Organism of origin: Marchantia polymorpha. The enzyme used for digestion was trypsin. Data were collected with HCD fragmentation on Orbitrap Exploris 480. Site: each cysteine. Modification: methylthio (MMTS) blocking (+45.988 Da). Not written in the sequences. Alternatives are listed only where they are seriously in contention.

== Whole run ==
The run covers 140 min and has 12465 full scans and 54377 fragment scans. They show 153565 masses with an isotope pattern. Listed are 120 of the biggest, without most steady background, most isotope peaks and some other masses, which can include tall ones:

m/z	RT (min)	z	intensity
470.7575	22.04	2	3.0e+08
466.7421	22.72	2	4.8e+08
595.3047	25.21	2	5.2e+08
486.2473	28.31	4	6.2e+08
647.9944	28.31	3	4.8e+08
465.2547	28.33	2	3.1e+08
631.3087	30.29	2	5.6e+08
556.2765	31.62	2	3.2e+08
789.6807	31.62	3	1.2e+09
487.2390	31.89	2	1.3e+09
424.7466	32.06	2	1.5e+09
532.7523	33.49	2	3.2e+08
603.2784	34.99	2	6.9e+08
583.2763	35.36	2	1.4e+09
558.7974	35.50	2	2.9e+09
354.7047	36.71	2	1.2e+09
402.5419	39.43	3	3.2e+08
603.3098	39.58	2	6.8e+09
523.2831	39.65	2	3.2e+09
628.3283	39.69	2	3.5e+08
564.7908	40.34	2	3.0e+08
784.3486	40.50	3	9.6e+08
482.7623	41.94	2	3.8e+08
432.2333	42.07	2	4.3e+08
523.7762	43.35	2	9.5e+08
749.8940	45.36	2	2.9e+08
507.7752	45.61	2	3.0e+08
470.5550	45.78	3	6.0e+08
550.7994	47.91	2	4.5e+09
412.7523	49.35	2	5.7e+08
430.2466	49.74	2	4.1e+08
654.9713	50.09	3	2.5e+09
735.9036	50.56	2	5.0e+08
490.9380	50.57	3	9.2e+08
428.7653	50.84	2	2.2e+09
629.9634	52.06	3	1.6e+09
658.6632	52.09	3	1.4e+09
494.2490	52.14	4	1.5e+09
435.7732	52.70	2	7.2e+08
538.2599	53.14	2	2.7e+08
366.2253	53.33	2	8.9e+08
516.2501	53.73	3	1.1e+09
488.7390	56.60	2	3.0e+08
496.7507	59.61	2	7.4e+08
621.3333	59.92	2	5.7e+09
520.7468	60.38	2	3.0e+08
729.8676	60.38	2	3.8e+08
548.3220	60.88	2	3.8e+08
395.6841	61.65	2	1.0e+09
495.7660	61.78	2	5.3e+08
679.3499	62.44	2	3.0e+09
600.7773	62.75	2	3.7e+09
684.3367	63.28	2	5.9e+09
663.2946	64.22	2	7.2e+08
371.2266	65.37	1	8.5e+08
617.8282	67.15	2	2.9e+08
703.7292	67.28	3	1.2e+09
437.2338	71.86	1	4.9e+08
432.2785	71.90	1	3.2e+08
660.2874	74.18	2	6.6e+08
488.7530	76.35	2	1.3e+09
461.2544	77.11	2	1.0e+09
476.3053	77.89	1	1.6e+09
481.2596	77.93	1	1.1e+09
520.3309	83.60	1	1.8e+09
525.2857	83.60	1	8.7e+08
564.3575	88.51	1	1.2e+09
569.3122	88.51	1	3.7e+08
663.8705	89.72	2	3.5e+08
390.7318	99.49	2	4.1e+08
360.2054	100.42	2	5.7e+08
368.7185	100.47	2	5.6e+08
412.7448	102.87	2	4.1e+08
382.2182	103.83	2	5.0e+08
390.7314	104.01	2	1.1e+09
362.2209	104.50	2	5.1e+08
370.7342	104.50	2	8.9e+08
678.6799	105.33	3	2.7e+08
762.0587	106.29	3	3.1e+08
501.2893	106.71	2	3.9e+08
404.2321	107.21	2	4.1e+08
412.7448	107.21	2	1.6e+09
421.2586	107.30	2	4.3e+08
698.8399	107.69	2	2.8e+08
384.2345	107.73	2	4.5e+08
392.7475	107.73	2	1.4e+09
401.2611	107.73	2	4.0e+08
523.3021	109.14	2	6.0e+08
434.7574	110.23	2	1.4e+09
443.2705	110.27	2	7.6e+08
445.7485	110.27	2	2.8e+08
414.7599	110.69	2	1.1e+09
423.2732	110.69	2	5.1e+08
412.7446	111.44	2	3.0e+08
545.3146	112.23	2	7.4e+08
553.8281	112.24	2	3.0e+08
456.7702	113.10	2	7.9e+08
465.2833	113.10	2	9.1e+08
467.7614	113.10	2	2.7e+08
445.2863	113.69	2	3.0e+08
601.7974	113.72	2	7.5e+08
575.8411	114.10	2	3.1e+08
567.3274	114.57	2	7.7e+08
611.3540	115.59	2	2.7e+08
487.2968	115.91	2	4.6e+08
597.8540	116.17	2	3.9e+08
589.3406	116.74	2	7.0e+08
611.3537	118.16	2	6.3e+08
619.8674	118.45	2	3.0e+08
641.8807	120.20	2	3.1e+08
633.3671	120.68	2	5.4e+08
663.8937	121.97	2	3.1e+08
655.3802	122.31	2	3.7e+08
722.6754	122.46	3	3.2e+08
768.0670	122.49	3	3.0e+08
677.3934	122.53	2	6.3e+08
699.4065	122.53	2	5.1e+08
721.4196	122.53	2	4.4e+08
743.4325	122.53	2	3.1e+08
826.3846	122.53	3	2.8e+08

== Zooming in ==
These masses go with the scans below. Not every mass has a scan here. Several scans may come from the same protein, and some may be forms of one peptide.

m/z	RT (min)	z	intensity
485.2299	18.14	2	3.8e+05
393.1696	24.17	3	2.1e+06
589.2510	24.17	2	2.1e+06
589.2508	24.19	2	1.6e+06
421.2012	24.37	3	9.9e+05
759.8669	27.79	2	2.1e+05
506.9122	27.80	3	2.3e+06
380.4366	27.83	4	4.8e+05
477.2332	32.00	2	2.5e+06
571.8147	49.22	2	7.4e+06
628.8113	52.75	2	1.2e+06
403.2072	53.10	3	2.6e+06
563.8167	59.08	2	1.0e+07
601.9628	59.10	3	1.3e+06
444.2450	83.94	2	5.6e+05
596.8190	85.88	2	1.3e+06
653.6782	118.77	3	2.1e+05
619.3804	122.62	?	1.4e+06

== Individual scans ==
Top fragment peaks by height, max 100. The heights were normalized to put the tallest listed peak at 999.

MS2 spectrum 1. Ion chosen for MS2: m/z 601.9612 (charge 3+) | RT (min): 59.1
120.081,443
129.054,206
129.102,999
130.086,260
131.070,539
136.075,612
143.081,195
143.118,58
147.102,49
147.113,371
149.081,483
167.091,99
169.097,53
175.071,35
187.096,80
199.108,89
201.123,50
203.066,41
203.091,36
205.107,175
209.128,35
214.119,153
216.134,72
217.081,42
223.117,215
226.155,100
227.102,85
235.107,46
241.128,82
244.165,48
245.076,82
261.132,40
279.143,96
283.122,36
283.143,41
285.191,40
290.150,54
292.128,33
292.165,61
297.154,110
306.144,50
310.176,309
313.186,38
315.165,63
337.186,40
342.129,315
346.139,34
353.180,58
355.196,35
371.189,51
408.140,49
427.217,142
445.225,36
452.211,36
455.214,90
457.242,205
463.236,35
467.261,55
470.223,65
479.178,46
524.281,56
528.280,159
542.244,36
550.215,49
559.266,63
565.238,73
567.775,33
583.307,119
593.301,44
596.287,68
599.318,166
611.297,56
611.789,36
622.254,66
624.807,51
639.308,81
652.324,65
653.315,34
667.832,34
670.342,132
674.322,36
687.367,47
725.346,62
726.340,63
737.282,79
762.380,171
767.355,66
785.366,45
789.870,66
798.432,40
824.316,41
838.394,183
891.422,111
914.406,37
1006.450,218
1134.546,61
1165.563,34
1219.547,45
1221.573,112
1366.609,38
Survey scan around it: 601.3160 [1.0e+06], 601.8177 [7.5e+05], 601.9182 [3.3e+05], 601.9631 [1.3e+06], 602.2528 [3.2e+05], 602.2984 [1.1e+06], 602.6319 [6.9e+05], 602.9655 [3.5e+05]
Annotation: {"129.102": "y1-H2O+", "136.075": "Y immonium", "120.081": "F immonium", "147.113": "y1+", "342.129": "internal PED", "310.176": "y2+", "130.086": "y1-NH3+", "1006.450": "y8+", "457.242": "y3+", "143.081": "internal AA", "838.394": "y14++", "762.380": "y6+", "599.318": "y5+", "528.280": "y4+", "670.342": "b6+", "583.307": "b5+", "1221.573": "y10+", "891.422": "y7+", "226.155": "b2+", "455.214": "internal PEDI", "227.102": "b4-NH3++", "245.076": "internal ED", "216.134": "internal SK", "596.287": "precursor-NH3+++", "789.870": "y13++", "470.223": "b4+", "652.324": "b6-H2O+", "559.266": "y9-NH3++", "725.346": "y12++", "1134.546": "y9+", "292.165": "y2-H2O+", "611.297": "y10++", "290.150": "internal AAF", "169.097": "b3-H2O++", "306.144": "internal YAA", "201.123": "internal IS", "408.140": "internal DEY", "479.178": "internal DEYA", "235.107": "internal YA", "217.081": "internal ED-CO", "798.432": "b7+", "337.186": "b3-H2O+", "674.322": "b12++", "542.244": "internal PEDIS", "452.211": "b4-H2O+", "355.196": "b3+", "209.128": "b2-NH3+", "653.315": "b6-NH3+", "667.832": "y11++", "567.775": "y9++"}
Sequence: KPEDISKDEYAAFYK [0.99]
Protein: Histidine kinase/HSP90-like ATPase domain-containing protein (AXG93_523s1080, A0A176VW23)

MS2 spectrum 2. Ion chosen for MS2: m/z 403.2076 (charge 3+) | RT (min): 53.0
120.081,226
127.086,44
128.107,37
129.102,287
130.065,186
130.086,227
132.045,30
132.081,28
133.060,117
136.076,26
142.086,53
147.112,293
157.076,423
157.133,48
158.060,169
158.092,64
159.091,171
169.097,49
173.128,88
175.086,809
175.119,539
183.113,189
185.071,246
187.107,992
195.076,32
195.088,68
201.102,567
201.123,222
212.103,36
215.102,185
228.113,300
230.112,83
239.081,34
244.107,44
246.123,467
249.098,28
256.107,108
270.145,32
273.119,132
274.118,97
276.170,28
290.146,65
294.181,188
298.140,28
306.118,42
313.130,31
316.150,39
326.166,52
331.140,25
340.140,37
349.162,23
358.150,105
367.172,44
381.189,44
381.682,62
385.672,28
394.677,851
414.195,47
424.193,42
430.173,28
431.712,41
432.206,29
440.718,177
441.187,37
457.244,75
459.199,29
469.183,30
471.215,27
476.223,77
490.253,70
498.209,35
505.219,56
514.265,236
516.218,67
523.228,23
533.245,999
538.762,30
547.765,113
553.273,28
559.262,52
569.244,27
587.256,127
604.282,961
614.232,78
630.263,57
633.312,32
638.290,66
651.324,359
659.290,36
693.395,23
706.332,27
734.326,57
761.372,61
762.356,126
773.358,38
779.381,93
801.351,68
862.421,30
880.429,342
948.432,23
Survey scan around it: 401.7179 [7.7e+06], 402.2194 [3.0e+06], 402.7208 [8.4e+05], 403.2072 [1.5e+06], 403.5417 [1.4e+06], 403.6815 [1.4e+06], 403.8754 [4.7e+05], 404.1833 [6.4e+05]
Annotation: {"651.324": "y5+", "880.429": "y7+", "147.112": "y1+", "129.102": "y1-H2O+", "514.265": "y4+", "130.086": "y1-NH3+", "120.081": "F immonium", "201.123": "a2+", "294.181": "y2+", "440.718": "y7++", "762.356": "y6-NH3+", "547.765": "y9++", "358.150": "internal HGY", "779.381": "y6+", "457.244": "y3+", "490.253": "y8++", "381.682": "y6-NH3++", "505.219": "internal HGYF", "326.166": "y5++", "367.172": "internal TQH", "424.193": "internal TQHG", "431.712": "y7-H2O++", "316.150": "internal DVT", "538.762": "y9-H2O++", "862.421": "y7-H2O+", "432.206": "y7-NH3++", "276.170": "y2-H2O+", "298.140": "internal DVT-H2O", "136.076": "Y immonium", "349.162": "internal TQH-H2O"}
Sequence: LDVTQHGYFK [0.99]
Protein: Large ribosomal subunit protein uL15/eL18 domain-containing protein (AXG93_1278s1100, A0A176WUG8)

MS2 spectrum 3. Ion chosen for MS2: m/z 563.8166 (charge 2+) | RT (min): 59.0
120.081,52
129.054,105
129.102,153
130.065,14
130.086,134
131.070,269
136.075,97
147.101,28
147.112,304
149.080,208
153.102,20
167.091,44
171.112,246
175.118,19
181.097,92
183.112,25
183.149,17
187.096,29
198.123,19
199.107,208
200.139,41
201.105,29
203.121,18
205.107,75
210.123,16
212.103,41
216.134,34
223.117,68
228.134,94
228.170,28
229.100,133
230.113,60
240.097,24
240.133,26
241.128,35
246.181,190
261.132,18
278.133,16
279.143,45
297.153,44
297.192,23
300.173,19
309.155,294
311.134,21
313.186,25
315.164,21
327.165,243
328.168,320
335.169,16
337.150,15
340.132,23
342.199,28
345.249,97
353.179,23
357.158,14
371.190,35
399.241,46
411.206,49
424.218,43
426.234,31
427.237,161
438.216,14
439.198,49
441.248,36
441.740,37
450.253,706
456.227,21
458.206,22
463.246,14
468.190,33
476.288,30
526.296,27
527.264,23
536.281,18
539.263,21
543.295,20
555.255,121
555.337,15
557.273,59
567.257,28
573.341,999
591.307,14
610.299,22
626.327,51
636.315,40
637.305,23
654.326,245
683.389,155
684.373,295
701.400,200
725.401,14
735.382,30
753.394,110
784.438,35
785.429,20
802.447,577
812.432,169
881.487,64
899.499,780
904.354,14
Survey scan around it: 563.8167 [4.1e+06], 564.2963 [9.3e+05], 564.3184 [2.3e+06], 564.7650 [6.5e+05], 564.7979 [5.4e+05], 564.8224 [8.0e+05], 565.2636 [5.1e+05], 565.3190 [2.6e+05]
Annotation: {"573.341": "y5+", "899.499": "y8+", "450.253": "y8++", "802.447": "y7+", "328.168": "internal PMV", "147.112": "y1+", "684.373": "y6-NH3+", "309.155": "internal PTQ-H2O", "171.112": "internal GL", "654.326": "internal PTQPMV", "327.165": "internal PTQ", "199.107": "internal PT", "701.400": "y6+", "246.181": "y2+", "427.237": "internal PMVV", "129.102": "y1-H2O+", "130.086": "y1-NH3+", "229.100": "internal PM", "555.255": "internal PTQPM", "345.249": "y3+", "228.134": "b3+", "181.097": "internal PT-H2O", "881.487": "y8-H2O+", "230.113": "internal TQ", "424.218": "internal PTQP", "200.139": "a3+", "212.103": "internal TQ-H2O", "441.740": "y8-NH3++", "441.248": "y8-H2O++", "784.438": "y7-H2O+", "426.234": "b5+", "476.288": "y4+", "201.105": "internal PM-CO", "228.170": "y2-H2O+", "526.296": "y10-H2O++", "458.206": "internal TQPM", "456.227": "internal QPMV", "536.281": "b6-H2O+", "210.123": "b3-H2O+", "357.158": "internal QPM"}
Sequence: GGLPTQPMVVK [0.99]
Protein: Large ribosomal subunit protein uL15/eL18 domain-containing protein (AXG93_1278s1100, A0A176WUG8)

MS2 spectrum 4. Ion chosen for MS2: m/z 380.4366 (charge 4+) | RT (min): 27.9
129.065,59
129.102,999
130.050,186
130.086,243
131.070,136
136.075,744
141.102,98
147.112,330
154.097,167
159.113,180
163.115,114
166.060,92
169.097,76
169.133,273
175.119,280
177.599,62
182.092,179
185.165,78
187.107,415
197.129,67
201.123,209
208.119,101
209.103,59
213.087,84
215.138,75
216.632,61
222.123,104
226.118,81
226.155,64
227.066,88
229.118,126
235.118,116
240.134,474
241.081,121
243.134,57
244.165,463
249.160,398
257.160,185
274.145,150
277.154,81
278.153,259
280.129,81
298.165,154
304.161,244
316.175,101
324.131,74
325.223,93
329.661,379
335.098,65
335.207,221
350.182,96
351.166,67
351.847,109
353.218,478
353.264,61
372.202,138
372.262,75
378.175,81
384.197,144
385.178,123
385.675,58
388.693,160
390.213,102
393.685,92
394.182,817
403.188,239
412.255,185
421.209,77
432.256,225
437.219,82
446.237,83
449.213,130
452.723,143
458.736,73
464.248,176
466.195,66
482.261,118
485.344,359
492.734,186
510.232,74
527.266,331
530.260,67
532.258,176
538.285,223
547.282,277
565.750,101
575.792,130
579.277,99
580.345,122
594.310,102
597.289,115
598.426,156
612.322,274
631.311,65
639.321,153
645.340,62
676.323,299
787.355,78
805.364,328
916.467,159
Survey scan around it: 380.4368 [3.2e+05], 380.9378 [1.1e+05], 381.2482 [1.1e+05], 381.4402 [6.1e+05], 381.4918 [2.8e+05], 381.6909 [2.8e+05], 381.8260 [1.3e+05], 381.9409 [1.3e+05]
Annotation: {"394.182": "y6-H2O++", "353.218": "b3-H2O+", "240.134": "b2-H2O+", "329.661": "y5-H2O++", "805.364": "y6+", "676.323": "y5+", "175.119": "y1+", "547.282": "y4+", "304.161": "y2+", "403.188": "y6++", "432.256": "y3+", "274.145": "y4++", "452.723": "y7++", "482.261": "b4-H2O+", "597.289": "b5-H2O+", "565.750": "y9-H2O++", "208.119": "y3-NH3++", "787.355": "y6-H2O+", "421.209": "y10+++", "510.232": "y8++", "530.260": "y4-NH3+", "216.632": "y3++"}
Sequence: EKIEDVEEDKER [0.99]
Protein: Histidine kinase/HSP90-like ATPase domain-containing protein (AXG93_523s1080, A0A176VW23)

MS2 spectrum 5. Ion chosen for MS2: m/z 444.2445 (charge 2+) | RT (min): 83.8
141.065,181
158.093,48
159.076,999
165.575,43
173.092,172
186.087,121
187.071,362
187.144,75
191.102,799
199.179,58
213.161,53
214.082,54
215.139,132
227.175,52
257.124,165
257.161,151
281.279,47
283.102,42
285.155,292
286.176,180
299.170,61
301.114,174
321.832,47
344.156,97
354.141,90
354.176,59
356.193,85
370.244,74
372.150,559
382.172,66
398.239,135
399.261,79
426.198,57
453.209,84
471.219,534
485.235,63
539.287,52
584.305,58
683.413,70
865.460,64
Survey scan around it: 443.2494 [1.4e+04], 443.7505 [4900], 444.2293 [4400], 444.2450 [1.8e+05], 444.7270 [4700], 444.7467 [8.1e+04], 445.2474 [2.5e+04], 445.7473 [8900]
Annotation: {"159.076": "a2+", "191.102": "y2+", "372.150": "b5+", "471.219": "b6+", "187.071": "b2+", "285.155": "internal GGAV", "286.176": "y3-H2O+", "301.114": "b4+", "173.092": "y2-H2O+", "257.124": "internal AGGA", "215.139": "internal LT", "186.087": "internal AGG", "344.156": "a5+", "354.141": "b5-H2O+", "453.209": "b6-H2O+", "399.261": "y4-H2O+", "187.144": "internal LT-CO", "683.413": "y8-H2O+", "584.305": "b7+", "199.179": "internal IL-CO", "213.161": "internal VI", "227.175": "internal IL", "283.102": "b4-H2O+"}
Sequence: DAGGAVILTA [0.99]
Protein: Large ribosomal subunit protein uL15/eL18 domain-containing protein (AXG93_1278s1100, A0A176WUG8)

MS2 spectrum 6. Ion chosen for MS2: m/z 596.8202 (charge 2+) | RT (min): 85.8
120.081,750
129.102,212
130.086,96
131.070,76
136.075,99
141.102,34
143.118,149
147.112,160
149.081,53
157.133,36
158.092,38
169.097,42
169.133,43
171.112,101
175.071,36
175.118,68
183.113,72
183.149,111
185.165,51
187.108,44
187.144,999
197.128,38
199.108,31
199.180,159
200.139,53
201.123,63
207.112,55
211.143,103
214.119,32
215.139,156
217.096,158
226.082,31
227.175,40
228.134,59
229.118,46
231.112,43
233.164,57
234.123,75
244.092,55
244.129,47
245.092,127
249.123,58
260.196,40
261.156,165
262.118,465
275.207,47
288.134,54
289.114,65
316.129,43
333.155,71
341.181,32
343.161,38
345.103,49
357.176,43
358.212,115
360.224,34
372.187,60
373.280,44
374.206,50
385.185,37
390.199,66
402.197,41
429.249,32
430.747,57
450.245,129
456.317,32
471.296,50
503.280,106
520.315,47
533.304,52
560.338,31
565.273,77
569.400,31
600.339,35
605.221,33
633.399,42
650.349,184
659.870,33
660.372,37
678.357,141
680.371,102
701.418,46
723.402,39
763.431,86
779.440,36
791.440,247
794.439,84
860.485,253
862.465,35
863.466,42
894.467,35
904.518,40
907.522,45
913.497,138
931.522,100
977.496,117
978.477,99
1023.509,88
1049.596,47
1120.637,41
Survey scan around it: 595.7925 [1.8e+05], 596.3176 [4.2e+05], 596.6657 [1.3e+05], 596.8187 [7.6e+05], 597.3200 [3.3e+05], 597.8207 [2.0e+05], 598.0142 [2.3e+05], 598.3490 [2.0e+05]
Annotation: {"120.081": "F immonium", "262.118": "b2+", "860.485": "y7+", "129.102": "y1-H2O+", "650.349": "y5+", "261.156": "y2+", "147.112": "y1+", "245.092": "b2-NH3+", "358.212": "internal PIF", "503.280": "y4+", "931.522": "y8+", "130.086": "y1-NH3+", "763.431": "y6+", "234.123": "a2+", "333.155": "b3+", "390.199": "y3+", "372.187": "y3-H2O+", "430.747": "y7++", "471.296": "internal PIFL", "244.129": "y2-NH3+", "357.176": "internal LEN", "316.129": "b3-NH3+", "600.339": "internal PIFLE", "429.249": "internal APIF"}
Sequence: FNAPIFLENK [0.99]
Protein: H/ACA ribonucleoprotein complex subunit (AXG93_2931s1510, A0A176VVS4)

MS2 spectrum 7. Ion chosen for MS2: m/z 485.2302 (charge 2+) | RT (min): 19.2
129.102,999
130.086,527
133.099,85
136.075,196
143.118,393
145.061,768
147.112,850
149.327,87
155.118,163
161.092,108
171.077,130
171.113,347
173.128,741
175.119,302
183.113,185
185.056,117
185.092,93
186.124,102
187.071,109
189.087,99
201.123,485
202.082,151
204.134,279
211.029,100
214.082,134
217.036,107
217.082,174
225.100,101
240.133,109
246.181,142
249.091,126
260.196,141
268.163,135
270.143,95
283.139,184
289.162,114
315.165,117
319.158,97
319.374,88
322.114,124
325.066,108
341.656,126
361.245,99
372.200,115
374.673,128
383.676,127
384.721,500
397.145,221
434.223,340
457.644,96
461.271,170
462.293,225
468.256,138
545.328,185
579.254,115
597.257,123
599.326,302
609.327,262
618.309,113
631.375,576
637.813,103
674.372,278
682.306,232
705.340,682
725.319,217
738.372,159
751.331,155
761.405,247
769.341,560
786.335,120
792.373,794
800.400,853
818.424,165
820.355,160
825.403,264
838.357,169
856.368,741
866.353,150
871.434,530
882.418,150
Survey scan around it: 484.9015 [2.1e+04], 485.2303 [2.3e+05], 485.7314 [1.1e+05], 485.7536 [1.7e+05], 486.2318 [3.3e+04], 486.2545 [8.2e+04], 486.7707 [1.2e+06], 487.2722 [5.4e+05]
Annotation: {"129.102": "y1-H2O+", "147.112": "y1+", "145.061": "b2+", "130.086": "y1-NH3+", "674.372": "y6-CH4SO+", "825.403": "y7+", "609.327": "y5+", "761.405": "y7-CH4SO+", "462.293": "y4+", "545.328": "y5-CH4SO+", "818.424": "y8-CH4SO+", "738.372": "y6+", "882.418": "y8+", "260.196": "y2+", "214.082": "b3-H2O+", "361.245": "y3+"}
Sequence: SGSEM[Oxidation]TTLK [0.99]
Protein: Histidine kinase/HSP90-like ATPase domain-containing protein (AXG93_523s1080, A0A176VW23)
Probable co-eluting peptide: DSHGISQVK (2+, m/z 485.75): y2+ 246.181, b4+ 397.145, y4+ 461.271, y6+ 631.375, b7+ 725.319

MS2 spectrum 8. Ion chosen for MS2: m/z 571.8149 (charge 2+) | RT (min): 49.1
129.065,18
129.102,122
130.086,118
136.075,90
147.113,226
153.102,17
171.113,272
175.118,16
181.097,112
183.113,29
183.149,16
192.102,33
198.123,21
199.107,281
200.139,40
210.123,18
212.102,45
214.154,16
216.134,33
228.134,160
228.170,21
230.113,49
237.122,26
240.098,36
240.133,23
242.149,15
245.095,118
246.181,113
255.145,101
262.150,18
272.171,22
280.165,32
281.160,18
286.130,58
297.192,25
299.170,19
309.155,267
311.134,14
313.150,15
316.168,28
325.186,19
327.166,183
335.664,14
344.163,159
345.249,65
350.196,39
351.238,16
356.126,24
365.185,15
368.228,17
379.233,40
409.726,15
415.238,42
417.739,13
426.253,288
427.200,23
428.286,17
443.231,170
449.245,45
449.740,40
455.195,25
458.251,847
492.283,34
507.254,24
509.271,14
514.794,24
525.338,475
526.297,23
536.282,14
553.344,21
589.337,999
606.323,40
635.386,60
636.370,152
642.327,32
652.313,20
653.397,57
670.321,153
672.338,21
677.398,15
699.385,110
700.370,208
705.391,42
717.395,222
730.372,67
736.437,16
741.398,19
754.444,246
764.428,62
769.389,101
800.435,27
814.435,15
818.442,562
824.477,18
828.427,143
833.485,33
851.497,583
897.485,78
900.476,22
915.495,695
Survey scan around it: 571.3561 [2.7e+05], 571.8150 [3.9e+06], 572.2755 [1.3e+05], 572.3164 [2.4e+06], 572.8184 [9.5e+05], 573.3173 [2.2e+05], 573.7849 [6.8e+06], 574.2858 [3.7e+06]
Compared with scan 3, the neutral mass is about 16.00 Da heavier. The peaks in common include that scan's b3+, y1+, y2+ and y3+. Shifted by that mass: scan 3's y4+ to 492.283, y5+ to 589.337, y6+ to 717.395, y7+ to 818.442, y8+ to 915.495.
Annotation: {"589.337": "y5+", "458.251": "y8++", "915.495": "y8+", "851.497": "y8-CH4SO+", "818.442": "y7+", "525.338": "y5-CH4SO+", "426.253": "y8-CH4SO++", "199.107": "internal PT", "171.113": "internal GL", "309.155": "internal PTQ-H2O", "754.444": "y7-CH4SO+", "147.113": "y1+", "717.395": "y6+", "700.370": "y6-NH3+", "327.166": "internal PTQ", "443.231": "internal PM[Oxidation]VV", "228.134": "b3+", "344.163": "internal PM[Oxidation]V", "670.321": "internal PTQPM[Oxidation]V", "129.102": "y1-H2O+", "245.095": "internal PM[Oxidation]", "130.086": "y1-NH3+", "246.181": "y2+", "181.097": "internal PT-H2O", "897.485": "y8-H2O+", "345.249": "y3+", "653.397": "y6-CH4SO+", "230.113": "internal TQ", "212.102": "internal TQ-H2O", "449.245": "y8-H2O++", "449.740": "y8-NH3++", "200.139": "a3+", "492.283": "y4+", "800.435": "y7-H2O+", "297.192": "a4+", "514.794": "y9++", "228.170": "y2-H2O+", "325.186": "b4+", "210.123": "b3-H2O+", "428.286": "y4-CH4SO+", "409.726": "y7++", "536.282": "b6-H2O+"}
Sequence: GGLPTQPM[Oxidation]VVK [0.99]
Protein: Large ribosomal subunit protein uL15/eL18 domain-containing protein (AXG93_1278s1100, A0A176WUG8)

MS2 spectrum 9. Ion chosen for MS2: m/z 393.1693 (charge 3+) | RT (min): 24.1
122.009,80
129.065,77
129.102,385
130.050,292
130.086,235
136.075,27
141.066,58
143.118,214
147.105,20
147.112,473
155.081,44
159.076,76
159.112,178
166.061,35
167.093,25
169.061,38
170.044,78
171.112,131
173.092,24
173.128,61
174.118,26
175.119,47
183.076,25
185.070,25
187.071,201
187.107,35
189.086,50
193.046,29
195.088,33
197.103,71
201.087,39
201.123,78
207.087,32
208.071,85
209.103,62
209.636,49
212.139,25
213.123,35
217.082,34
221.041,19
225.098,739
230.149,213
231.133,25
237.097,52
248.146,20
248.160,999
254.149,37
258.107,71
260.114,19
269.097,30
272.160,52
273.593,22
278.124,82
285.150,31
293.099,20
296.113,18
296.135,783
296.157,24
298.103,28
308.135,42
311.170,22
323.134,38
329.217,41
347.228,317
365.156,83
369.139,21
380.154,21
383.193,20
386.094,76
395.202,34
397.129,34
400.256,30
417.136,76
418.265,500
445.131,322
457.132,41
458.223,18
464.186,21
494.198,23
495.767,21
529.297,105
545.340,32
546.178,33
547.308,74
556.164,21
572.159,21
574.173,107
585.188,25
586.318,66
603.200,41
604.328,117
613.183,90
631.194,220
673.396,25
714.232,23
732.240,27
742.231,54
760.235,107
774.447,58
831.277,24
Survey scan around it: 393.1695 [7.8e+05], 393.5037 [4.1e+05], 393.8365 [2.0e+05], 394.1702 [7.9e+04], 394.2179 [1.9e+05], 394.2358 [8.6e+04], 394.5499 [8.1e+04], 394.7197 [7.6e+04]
Annotation: {"248.160": "y2+", "296.135": "b3+", "225.098": "b2+", "418.265": "y4+", "147.112": "y1+", "129.102": "y1-H2O+", "445.131": "b4+", "347.228": "y3+", "130.086": "y1-NH3+", "631.194": "b6+", "143.118": "internal AV-CO", "230.149": "y2-H2O+", "187.071": "internal EG", "171.112": "internal AV", "604.328": "y6+", "574.173": "b5+", "760.235": "b7+", "529.297": "y5-H2O+", "613.183": "b6-H2O+", "278.124": "b3-H2O+", "201.123": "y4-NH3++", "159.076": "internal EG-CO", "417.136": "a4+", "547.308": "y5+", "258.107": "internal GEA", "197.103": "a2+", "586.318": "y6-H2O+", "209.103": "internal HA", "742.231": "b7-H2O+", "272.160": "internal AVT", "209.636": "y4++", "603.200": "a6+", "329.217": "y3-H2O+", "201.087": "internal EA", "169.061": "internal EG-H2O", "254.149": "internal AVT-H2O", "546.178": "a5+", "207.087": "b2-H2O+", "400.256": "y4-H2O+", "193.046": "internal AC-CO", "732.240": "a7+", "174.118": "y3++", "231.133": "y2-NH3+", "183.076": "internal EA-H2O", "173.092": "internal EA-CO", "831.277": "b8+", "556.164": "b5-H2O+", "221.041": "internal AC"}
Sequence: SHACEGEAVTK [0.99]
Protein: H/ACA ribonucleoprotein complex subunit (AXG93_2931s1510, A0A176VVS4)

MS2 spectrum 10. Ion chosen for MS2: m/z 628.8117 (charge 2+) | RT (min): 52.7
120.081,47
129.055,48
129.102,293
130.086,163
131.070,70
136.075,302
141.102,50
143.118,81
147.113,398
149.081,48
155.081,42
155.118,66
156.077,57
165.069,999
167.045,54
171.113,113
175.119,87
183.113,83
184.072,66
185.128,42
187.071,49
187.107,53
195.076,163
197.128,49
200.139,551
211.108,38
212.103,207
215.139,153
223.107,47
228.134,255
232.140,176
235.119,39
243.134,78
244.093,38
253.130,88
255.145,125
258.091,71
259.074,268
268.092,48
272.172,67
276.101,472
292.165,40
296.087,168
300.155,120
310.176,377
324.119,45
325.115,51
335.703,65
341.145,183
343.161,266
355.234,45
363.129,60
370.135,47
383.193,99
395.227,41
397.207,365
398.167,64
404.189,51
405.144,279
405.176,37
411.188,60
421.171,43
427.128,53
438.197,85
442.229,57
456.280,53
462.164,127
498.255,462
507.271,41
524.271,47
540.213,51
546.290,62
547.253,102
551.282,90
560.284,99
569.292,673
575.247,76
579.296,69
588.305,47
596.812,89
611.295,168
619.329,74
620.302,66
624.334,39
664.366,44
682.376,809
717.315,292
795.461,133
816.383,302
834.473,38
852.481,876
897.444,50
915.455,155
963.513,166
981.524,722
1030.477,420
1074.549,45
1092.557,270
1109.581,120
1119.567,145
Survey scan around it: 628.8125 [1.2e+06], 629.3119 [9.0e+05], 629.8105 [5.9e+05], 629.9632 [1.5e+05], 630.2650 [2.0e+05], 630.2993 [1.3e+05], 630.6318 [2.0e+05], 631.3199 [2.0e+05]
Annotation: {"852.481": "y8+", "682.376": "y6+", "981.524": "y9+", "569.292": "y5+", "276.101": "b2+", "498.255": "y4+", "147.113": "y1+", "310.176": "y2+", "397.207": "y3+", "136.075": "Y immonium", "129.102": "y1-H2O+", "405.144": "b3+", "1092.557": "y10-NH3+", "259.074": "b2-NH3+", "212.103": "b2-CH4SO+", "341.145": "b3-CH4SO+", "963.513": "y9-H2O+", "130.086": "y1-NH3+", "795.461": "y7+", "462.164": "b4+", "1109.581": "y10+", "300.155": "internal EGI", "171.113": "internal GI", "547.253": "a5+", "551.282": "y5-H2O+", "596.812": "precursor-CH4SO++", "143.118": "internal GI-CO", "575.247": "b5+", "258.091": "b2-H2O+", "620.302": "precursor-NH3++", "398.167": "b4-CH4SO+", "546.290": "y10-H2O++", "187.071": "internal EG", "355.234": "internal GIIA", "664.366": "y6-H2O+", "185.128": "internal IA", "292.165": "y2-H2O+", "624.334": "b6-CH4SO+", "834.473": "y8-H2O+"}
Sequence: M[Oxidation]QEGIIATSYK [0.99]
Protein: H/ACA ribonucleoprotein complex subunit (AXG93_2931s1510, A0A176VVS4)

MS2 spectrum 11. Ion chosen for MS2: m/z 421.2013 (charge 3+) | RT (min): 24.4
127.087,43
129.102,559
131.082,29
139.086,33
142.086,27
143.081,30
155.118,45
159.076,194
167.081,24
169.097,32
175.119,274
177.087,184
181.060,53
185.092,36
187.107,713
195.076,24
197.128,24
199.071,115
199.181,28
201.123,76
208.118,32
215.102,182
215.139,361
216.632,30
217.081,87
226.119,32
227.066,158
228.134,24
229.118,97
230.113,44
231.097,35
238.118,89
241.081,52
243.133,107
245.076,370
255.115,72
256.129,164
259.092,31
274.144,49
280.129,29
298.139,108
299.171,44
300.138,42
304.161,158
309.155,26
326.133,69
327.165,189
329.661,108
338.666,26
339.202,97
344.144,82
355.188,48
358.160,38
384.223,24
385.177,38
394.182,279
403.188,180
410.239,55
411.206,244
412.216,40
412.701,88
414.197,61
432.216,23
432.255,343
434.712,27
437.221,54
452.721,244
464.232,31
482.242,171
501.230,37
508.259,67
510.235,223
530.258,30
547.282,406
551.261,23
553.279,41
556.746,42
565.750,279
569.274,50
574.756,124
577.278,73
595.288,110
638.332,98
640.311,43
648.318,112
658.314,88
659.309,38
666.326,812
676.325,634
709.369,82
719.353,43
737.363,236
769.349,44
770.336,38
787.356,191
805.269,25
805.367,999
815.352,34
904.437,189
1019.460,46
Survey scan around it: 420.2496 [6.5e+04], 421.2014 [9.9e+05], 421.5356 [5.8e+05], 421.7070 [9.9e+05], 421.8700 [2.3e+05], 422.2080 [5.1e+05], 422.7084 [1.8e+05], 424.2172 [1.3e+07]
Relative to scan 4, this peptide measures about 257.14 Da lighter. Recurring here: that scan's y3++, y4+, y4++, y5+, y6+, y6++, y7++ and y8++.
Annotation: {"805.367": "y6+", "187.107": "internal DV-CO", "676.325": "y5+", "547.282": "y4+", "245.076": "internal ED", "215.139": "a2+", "432.255": "y3+", "565.750": "y9-H2O++", "394.182": "y6-H2O++", "175.119": "y1+", "452.721": "y7++", "510.235": "y8++", "787.356": "y6-H2O+", "904.437": "y7+", "215.102": "internal DV", "403.188": "y6++", "227.066": "internal ED-H2O", "304.161": "y2+", "574.756": "y9++", "329.661": "y5-H2O++", "243.133": "b2+", "229.118": "internal VE", "658.314": "y5-H2O+", "217.081": "internal ED-CO", "344.144": "internal EDV", "201.123": "internal VE-CO", "326.133": "internal EDV-H2O", "241.081": "internal EE-H2O", "274.144": "y4++", "1019.460": "y8+", "358.160": "b3+", "501.230": "y8-H2O++", "231.097": "internal EE-CO", "208.118": "y3-NH3++", "259.092": "internal EE", "216.632": "y3++", "530.258": "y4-NH3+", "338.666": "y5++"}
Sequence: IEDVEEDKER [0.99]
Protein: Histidine kinase/HSP90-like ATPase domain-containing protein (AXG93_523s1080, A0A176VW23)

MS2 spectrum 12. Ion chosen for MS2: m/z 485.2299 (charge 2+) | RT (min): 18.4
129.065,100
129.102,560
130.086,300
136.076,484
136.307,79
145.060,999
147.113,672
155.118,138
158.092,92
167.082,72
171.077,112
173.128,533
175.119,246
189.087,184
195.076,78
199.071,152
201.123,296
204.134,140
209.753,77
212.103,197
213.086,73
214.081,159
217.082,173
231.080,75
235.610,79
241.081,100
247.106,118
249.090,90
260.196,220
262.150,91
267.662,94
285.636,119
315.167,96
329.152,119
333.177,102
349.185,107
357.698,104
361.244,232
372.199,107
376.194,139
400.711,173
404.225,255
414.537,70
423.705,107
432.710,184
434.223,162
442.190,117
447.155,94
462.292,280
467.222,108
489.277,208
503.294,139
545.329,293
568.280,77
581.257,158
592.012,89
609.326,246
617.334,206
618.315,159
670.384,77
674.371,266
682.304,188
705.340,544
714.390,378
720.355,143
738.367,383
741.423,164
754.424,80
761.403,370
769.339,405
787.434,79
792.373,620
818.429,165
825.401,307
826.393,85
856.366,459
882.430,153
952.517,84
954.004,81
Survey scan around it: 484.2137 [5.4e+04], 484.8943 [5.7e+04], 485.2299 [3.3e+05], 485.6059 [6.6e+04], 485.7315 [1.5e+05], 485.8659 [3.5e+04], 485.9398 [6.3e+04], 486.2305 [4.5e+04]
Same precursor as scan 7. The peaks in common include scan 7's y1+, y2+, y3+, y4+, y5+, y6+, y7+ and y8+.
Annotation: {"145.060": "b2+", "147.113": "y1+", "129.102": "y1-H2O+", "738.367": "y6+", "761.403": "y7-CH4SO+", "825.401": "y7+", "130.086": "y1-NH3+", "545.329": "y5-CH4SO+", "462.292": "y4+", "674.371": "y6-CH4SO+", "609.326": "y5+", "361.244": "y3+", "260.196": "y2+", "432.710": "y8-H2O++", "818.429": "y8-CH4SO+", "214.081": "b3-H2O+", "882.430": "y8+", "720.355": "y6-H2O+"}
Sequence: SGSEM[Oxidation]TTLK [0.99]
Protein: Histidine kinase/HSP90-like ATPase domain-containing protein (AXG93_523s1080, A0A176VW23)
Probable co-eluting peptide: KKPSSAAAPNVSAAR (3+, m/z 485.61): y1+ 175.119, y4+ 404.225, y5+ 503.294, y6+ 617.334, b7+ 670.384, y7+ 714.390, b8+ 741.423, b10+ 952.517

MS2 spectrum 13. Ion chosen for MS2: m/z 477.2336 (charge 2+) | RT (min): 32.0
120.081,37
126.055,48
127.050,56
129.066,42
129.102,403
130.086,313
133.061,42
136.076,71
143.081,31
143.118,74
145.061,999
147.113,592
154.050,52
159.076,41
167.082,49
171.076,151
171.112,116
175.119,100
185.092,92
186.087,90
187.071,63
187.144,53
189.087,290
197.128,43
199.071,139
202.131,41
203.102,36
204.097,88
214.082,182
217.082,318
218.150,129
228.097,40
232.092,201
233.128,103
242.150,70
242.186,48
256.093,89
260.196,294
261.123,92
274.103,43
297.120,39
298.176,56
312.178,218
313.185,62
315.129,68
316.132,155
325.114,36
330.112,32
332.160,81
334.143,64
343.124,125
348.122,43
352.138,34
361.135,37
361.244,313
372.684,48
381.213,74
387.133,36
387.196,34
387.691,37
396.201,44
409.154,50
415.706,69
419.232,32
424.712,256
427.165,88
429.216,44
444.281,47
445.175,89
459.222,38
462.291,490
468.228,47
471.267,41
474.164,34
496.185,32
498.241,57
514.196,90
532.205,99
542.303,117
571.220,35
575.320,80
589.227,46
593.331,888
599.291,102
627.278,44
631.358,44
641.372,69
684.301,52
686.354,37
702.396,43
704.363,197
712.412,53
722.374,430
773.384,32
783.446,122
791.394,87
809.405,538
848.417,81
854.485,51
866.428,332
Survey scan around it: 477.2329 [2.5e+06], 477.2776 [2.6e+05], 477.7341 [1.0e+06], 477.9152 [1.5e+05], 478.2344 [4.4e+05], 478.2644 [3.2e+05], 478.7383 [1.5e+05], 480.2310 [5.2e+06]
Relative to scan 12, the neutral mass is about 15.99 Da lighter. Recurring here: scan 12's b2+, y1+, y2+, y3+ and y4+. Shifted by that mass: scan 12's y5+ to 593.331, y6+ to 722.374, y7+ to 809.405, y8+ to 866.428.
Annotation: {"145.061": "b2+", "593.331": "y5+", "147.113": "y1+", "809.405": "y7+", "462.291": "y4+", "722.374": "y6+", "129.102": "y1-H2O+", "866.428": "y8+", "217.082": "internal SE", "130.086": "y1-NH3+", "361.244": "y3+", "260.196": "y2+", "189.087": "internal SE-CO", "424.712": "y8-H2O++", "232.092": "b3+", "704.363": "y6-H2O+", "214.082": "b3-H2O+", "316.132": "internal MTT-H2O", "199.071": "internal SE-H2O", "343.124": "b4-H2O+", "185.092": "internal TT-H2O", "256.093": "internal GSE-H2O", "204.097": "a3+", "791.394": "y7-H2O+", "848.417": "y8-H2O+", "575.320": "y5-H2O+", "334.143": "internal MTT", "127.050": "b2-H2O+", "242.186": "y2-H2O+", "444.281": "y4-H2O+", "468.228": "precursor-H2O++", "396.201": "y7-H2O++", "348.122": "internal SEM", "274.103": "internal GSE", "361.135": "b4+", "203.102": "internal TT", "474.164": "b5-H2O+", "330.112": "internal SEM-H2O"}
Sequence: SGSEMTTLK [0.99]
Protein: Histidine kinase/HSP90-like ATPase domain-containing protein (AXG93_523s1080, A0A176VW23)

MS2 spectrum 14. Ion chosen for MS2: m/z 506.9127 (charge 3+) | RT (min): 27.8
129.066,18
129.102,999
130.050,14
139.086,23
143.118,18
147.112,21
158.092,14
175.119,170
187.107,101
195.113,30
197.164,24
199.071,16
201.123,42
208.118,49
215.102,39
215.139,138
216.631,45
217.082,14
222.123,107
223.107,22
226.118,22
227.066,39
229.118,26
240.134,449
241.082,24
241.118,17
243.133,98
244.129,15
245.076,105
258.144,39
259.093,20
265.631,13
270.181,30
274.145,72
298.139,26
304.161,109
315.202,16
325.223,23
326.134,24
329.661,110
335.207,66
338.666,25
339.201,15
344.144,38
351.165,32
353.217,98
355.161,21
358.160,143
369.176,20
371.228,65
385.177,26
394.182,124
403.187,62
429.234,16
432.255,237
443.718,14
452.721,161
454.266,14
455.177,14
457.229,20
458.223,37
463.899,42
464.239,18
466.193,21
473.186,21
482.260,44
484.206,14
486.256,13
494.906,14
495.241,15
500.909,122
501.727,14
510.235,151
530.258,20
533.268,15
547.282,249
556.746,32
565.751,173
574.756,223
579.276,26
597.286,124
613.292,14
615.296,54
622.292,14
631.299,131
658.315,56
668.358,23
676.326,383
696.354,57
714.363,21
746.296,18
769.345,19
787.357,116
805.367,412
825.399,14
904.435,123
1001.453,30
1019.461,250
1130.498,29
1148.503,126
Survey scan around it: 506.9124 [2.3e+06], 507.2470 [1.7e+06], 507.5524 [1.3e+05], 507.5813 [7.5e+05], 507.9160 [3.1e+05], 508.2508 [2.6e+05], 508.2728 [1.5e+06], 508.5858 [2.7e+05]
Same neutral mass as scan 4, in a different charge state and at about the same time. The peaks in common include that scan's y3++, y4+, y4++, y5+, y6+, y6++, y7++ and y8++.
Annotation: {"240.134": "b2-H2O+", "805.367": "y6+", "676.326": "y5+", "1019.461": "y8+", "547.282": "y4+", "432.255": "y3+", "574.756": "y9++", "565.751": "y9-H2O++", "175.119": "y1+", "452.721": "y7++", "510.235": "y8++", "358.160": "internal IED", "215.139": "internal IE-CO", "631.299": "y10++", "1148.503": "y9+", "394.182": "y6-H2O++", "597.286": "b5-H2O+", "904.435": "y7+", "500.909": "precursor-H2O+++", "787.357": "y6-H2O+", "329.661": "y5-H2O++", "304.161": "y2+", "245.076": "internal ED", "187.107": "internal DV-CO", "353.217": "b3-H2O+", "243.133": "internal IE", "274.145": "y4++", "371.228": "b3+", "403.187": "y6++", "696.354": "b6-H2O+", "658.315": "y5-H2O+", "615.296": "b5+", "208.118": "y3-NH3++", "216.631": "y3++", "482.260": "b4-H2O+", "201.123": "internal VE-CO", "463.899": "y11+++", "227.066": "internal ED-H2O", "215.102": "internal DV", "258.144": "b2+", "344.144": "internal EDV", "1001.453": "y8-H2O+", "1130.498": "y9-H2O+", "229.118": "internal VE", "338.666": "y5++", "241.082": "internal EE-H2O", "326.134": "internal EDV-H2O", "714.363": "b6+", "473.186": "internal EDVE", "259.093": "internal EE", "530.258": "y4-NH3+", "457.229": "internal IEDV", "241.118": "b2-NH3+", "244.129": "internal DK", "217.082": "internal ED-CO", "501.727": "y8-NH3++", "443.718": "y7-H2O++", "622.292": "y10-H2O++", "158.092": "y1-NH3+", "825.399": "b7-H2O+", "486.256": "internal KIED", "265.631": "y4-NH3++"}
Sequence: EKIEDVEEDKER [0.99]
Protein: Histidine kinase/HSP90-like ATPase domain-containing protein (AXG93_523s1080, A0A176VW23)

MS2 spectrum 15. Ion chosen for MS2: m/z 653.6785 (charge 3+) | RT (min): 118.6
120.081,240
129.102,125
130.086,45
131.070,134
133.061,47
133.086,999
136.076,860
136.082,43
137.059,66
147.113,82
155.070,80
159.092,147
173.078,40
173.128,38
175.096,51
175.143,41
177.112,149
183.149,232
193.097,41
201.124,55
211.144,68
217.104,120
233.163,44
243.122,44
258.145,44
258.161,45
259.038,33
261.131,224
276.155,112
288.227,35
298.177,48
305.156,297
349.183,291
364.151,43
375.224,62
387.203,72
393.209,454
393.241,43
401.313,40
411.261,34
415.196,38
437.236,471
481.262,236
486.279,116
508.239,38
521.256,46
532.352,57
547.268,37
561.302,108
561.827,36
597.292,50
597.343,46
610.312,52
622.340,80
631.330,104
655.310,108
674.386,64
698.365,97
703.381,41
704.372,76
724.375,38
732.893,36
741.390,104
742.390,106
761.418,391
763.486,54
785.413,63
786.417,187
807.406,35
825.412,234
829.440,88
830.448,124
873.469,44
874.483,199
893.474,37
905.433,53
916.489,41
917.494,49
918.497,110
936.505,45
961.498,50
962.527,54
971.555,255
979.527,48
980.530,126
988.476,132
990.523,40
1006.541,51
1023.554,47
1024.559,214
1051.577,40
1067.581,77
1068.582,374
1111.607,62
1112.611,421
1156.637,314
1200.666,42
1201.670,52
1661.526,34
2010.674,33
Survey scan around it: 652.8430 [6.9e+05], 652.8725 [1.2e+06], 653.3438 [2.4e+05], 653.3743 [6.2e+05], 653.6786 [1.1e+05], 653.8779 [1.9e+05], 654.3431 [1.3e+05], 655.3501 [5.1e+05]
Annotation: {"136.076": "Y immonium", "761.418": "y6+", "971.555": "y8+", "120.081": "F immonium", "825.412": "b7+", "159.092": "W immonium", "988.476": "b8+", "129.102": "y1-H2O+", "486.279": "y8++", "276.155": "y2+", "655.310": "b5+", "561.302": "y4+", "147.113": "y1+", "387.203": "internal SLW", "674.386": "y5+", "375.224": "y3+", "298.177": "internal PIS", "130.086": "y1-NH3+", "258.145": "y2-H2O+", "364.151": "internal SEF", "508.239": "b4+", "415.196": "internal WVE", "807.406": "b7-H2O+", "411.261": "internal PISL"}
Sequence: KYSEFIGYPISLWVEK [0.99]
Protein: Histidine kinase/HSP90-like ATPase domain-containing protein (AXG93_523s1080, A0A176VW23)

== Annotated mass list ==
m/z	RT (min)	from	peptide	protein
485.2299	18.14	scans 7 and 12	SGSEM[Oxidation]TTLK	Histidine kinase/HSP90-like ATPase domain-containing protein (A0A176VW23)
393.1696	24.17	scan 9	SHACEGEAVTK	H/ACA ribonucleoprotein complex subunit (A0A176VVS4)
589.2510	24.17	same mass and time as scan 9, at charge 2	SHACEGEAVTK	H/ACA ribonucleoprotein complex subunit (A0A176VVS4)
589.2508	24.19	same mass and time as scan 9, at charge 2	SHACEGEAVTK	H/ACA ribonucleoprotein complex subunit (A0A176VVS4)
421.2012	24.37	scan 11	IEDVEEDKER	Histidine kinase/HSP90-like ATPase domain-containing protein (A0A176VW23)
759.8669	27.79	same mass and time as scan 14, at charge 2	EKIEDVEEDKER	Histidine kinase/HSP90-like ATPase domain-containing protein (A0A176VW23)
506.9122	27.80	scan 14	EKIEDVEEDKER	Histidine kinase/HSP90-like ATPase domain-containing protein (A0A176VW23)
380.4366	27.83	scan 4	EKIEDVEEDKER	Histidine kinase/HSP90-like ATPase domain-containing protein (A0A176VW23)
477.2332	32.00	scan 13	SGSEMTTLK	Histidine kinase/HSP90-like ATPase domain-containing protein (A0A176VW23)
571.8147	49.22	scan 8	GGLPTQPM[Oxidation]VVK	Large ribosomal subunit protein uL15/eL18 domain-containing protein (A0A176WUG8)
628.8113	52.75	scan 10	M[Oxidation]QEGIIATSYK	H/ACA ribonucleoprotein complex subunit (A0A176VVS4)
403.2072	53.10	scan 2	LDVTQHGYFK	Large ribosomal subunit protein uL15/eL18 domain-containing protein (A0A176WUG8)
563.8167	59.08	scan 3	GGLPTQPMVVK	Large ribosomal subunit protein uL15/eL18 domain-containing protein (A0A176WUG8)
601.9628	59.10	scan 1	KPEDISKDEYAAFYK	Histidine kinase/HSP90-like ATPase domain-containing protein (A0A176VW23)
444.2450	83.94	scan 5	DAGGAVILTA	Large ribosomal subunit protein uL15/eL18 domain-containing protein (A0A176WUG8)
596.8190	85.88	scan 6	FNAPIFLENK	H/ACA ribonucleoprotein complex subunit (A0A176VVS4)
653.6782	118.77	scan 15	KYSEFIGYPISLWVEK	Histidine kinase/HSP90-like ATPase domain-containing protein (A0A176VW23)
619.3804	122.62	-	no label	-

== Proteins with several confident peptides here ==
- Scans 1, 4, 7, 11, 12, 13, 14 and 15: 5 peptides of Histidine kinase/HSP90-like ATPase domain-containing protein (AXG93_523s1080, A0A176VW23). These scans cover residues 327-342, 361-372, 397-411 and 567-575 of its 825 residues.
- Scans 2, 3, 5 and 8: 3 peptides of Large ribosomal subunit protein uL15/eL18 domain-containing protein (AXG93_1278s1100, A0A176WUG8). These scans cover residues 791-800, 805-815 and 829-838 of its 838 residues.
- Scans 6, 9 and 10: 3 peptides of H/ACA ribonucleoprotein complex subunit (AXG93_2931s1510, A0A176VVS4). These scans cover residues 56-66, 75-84 and 106-116 of its 285 residues.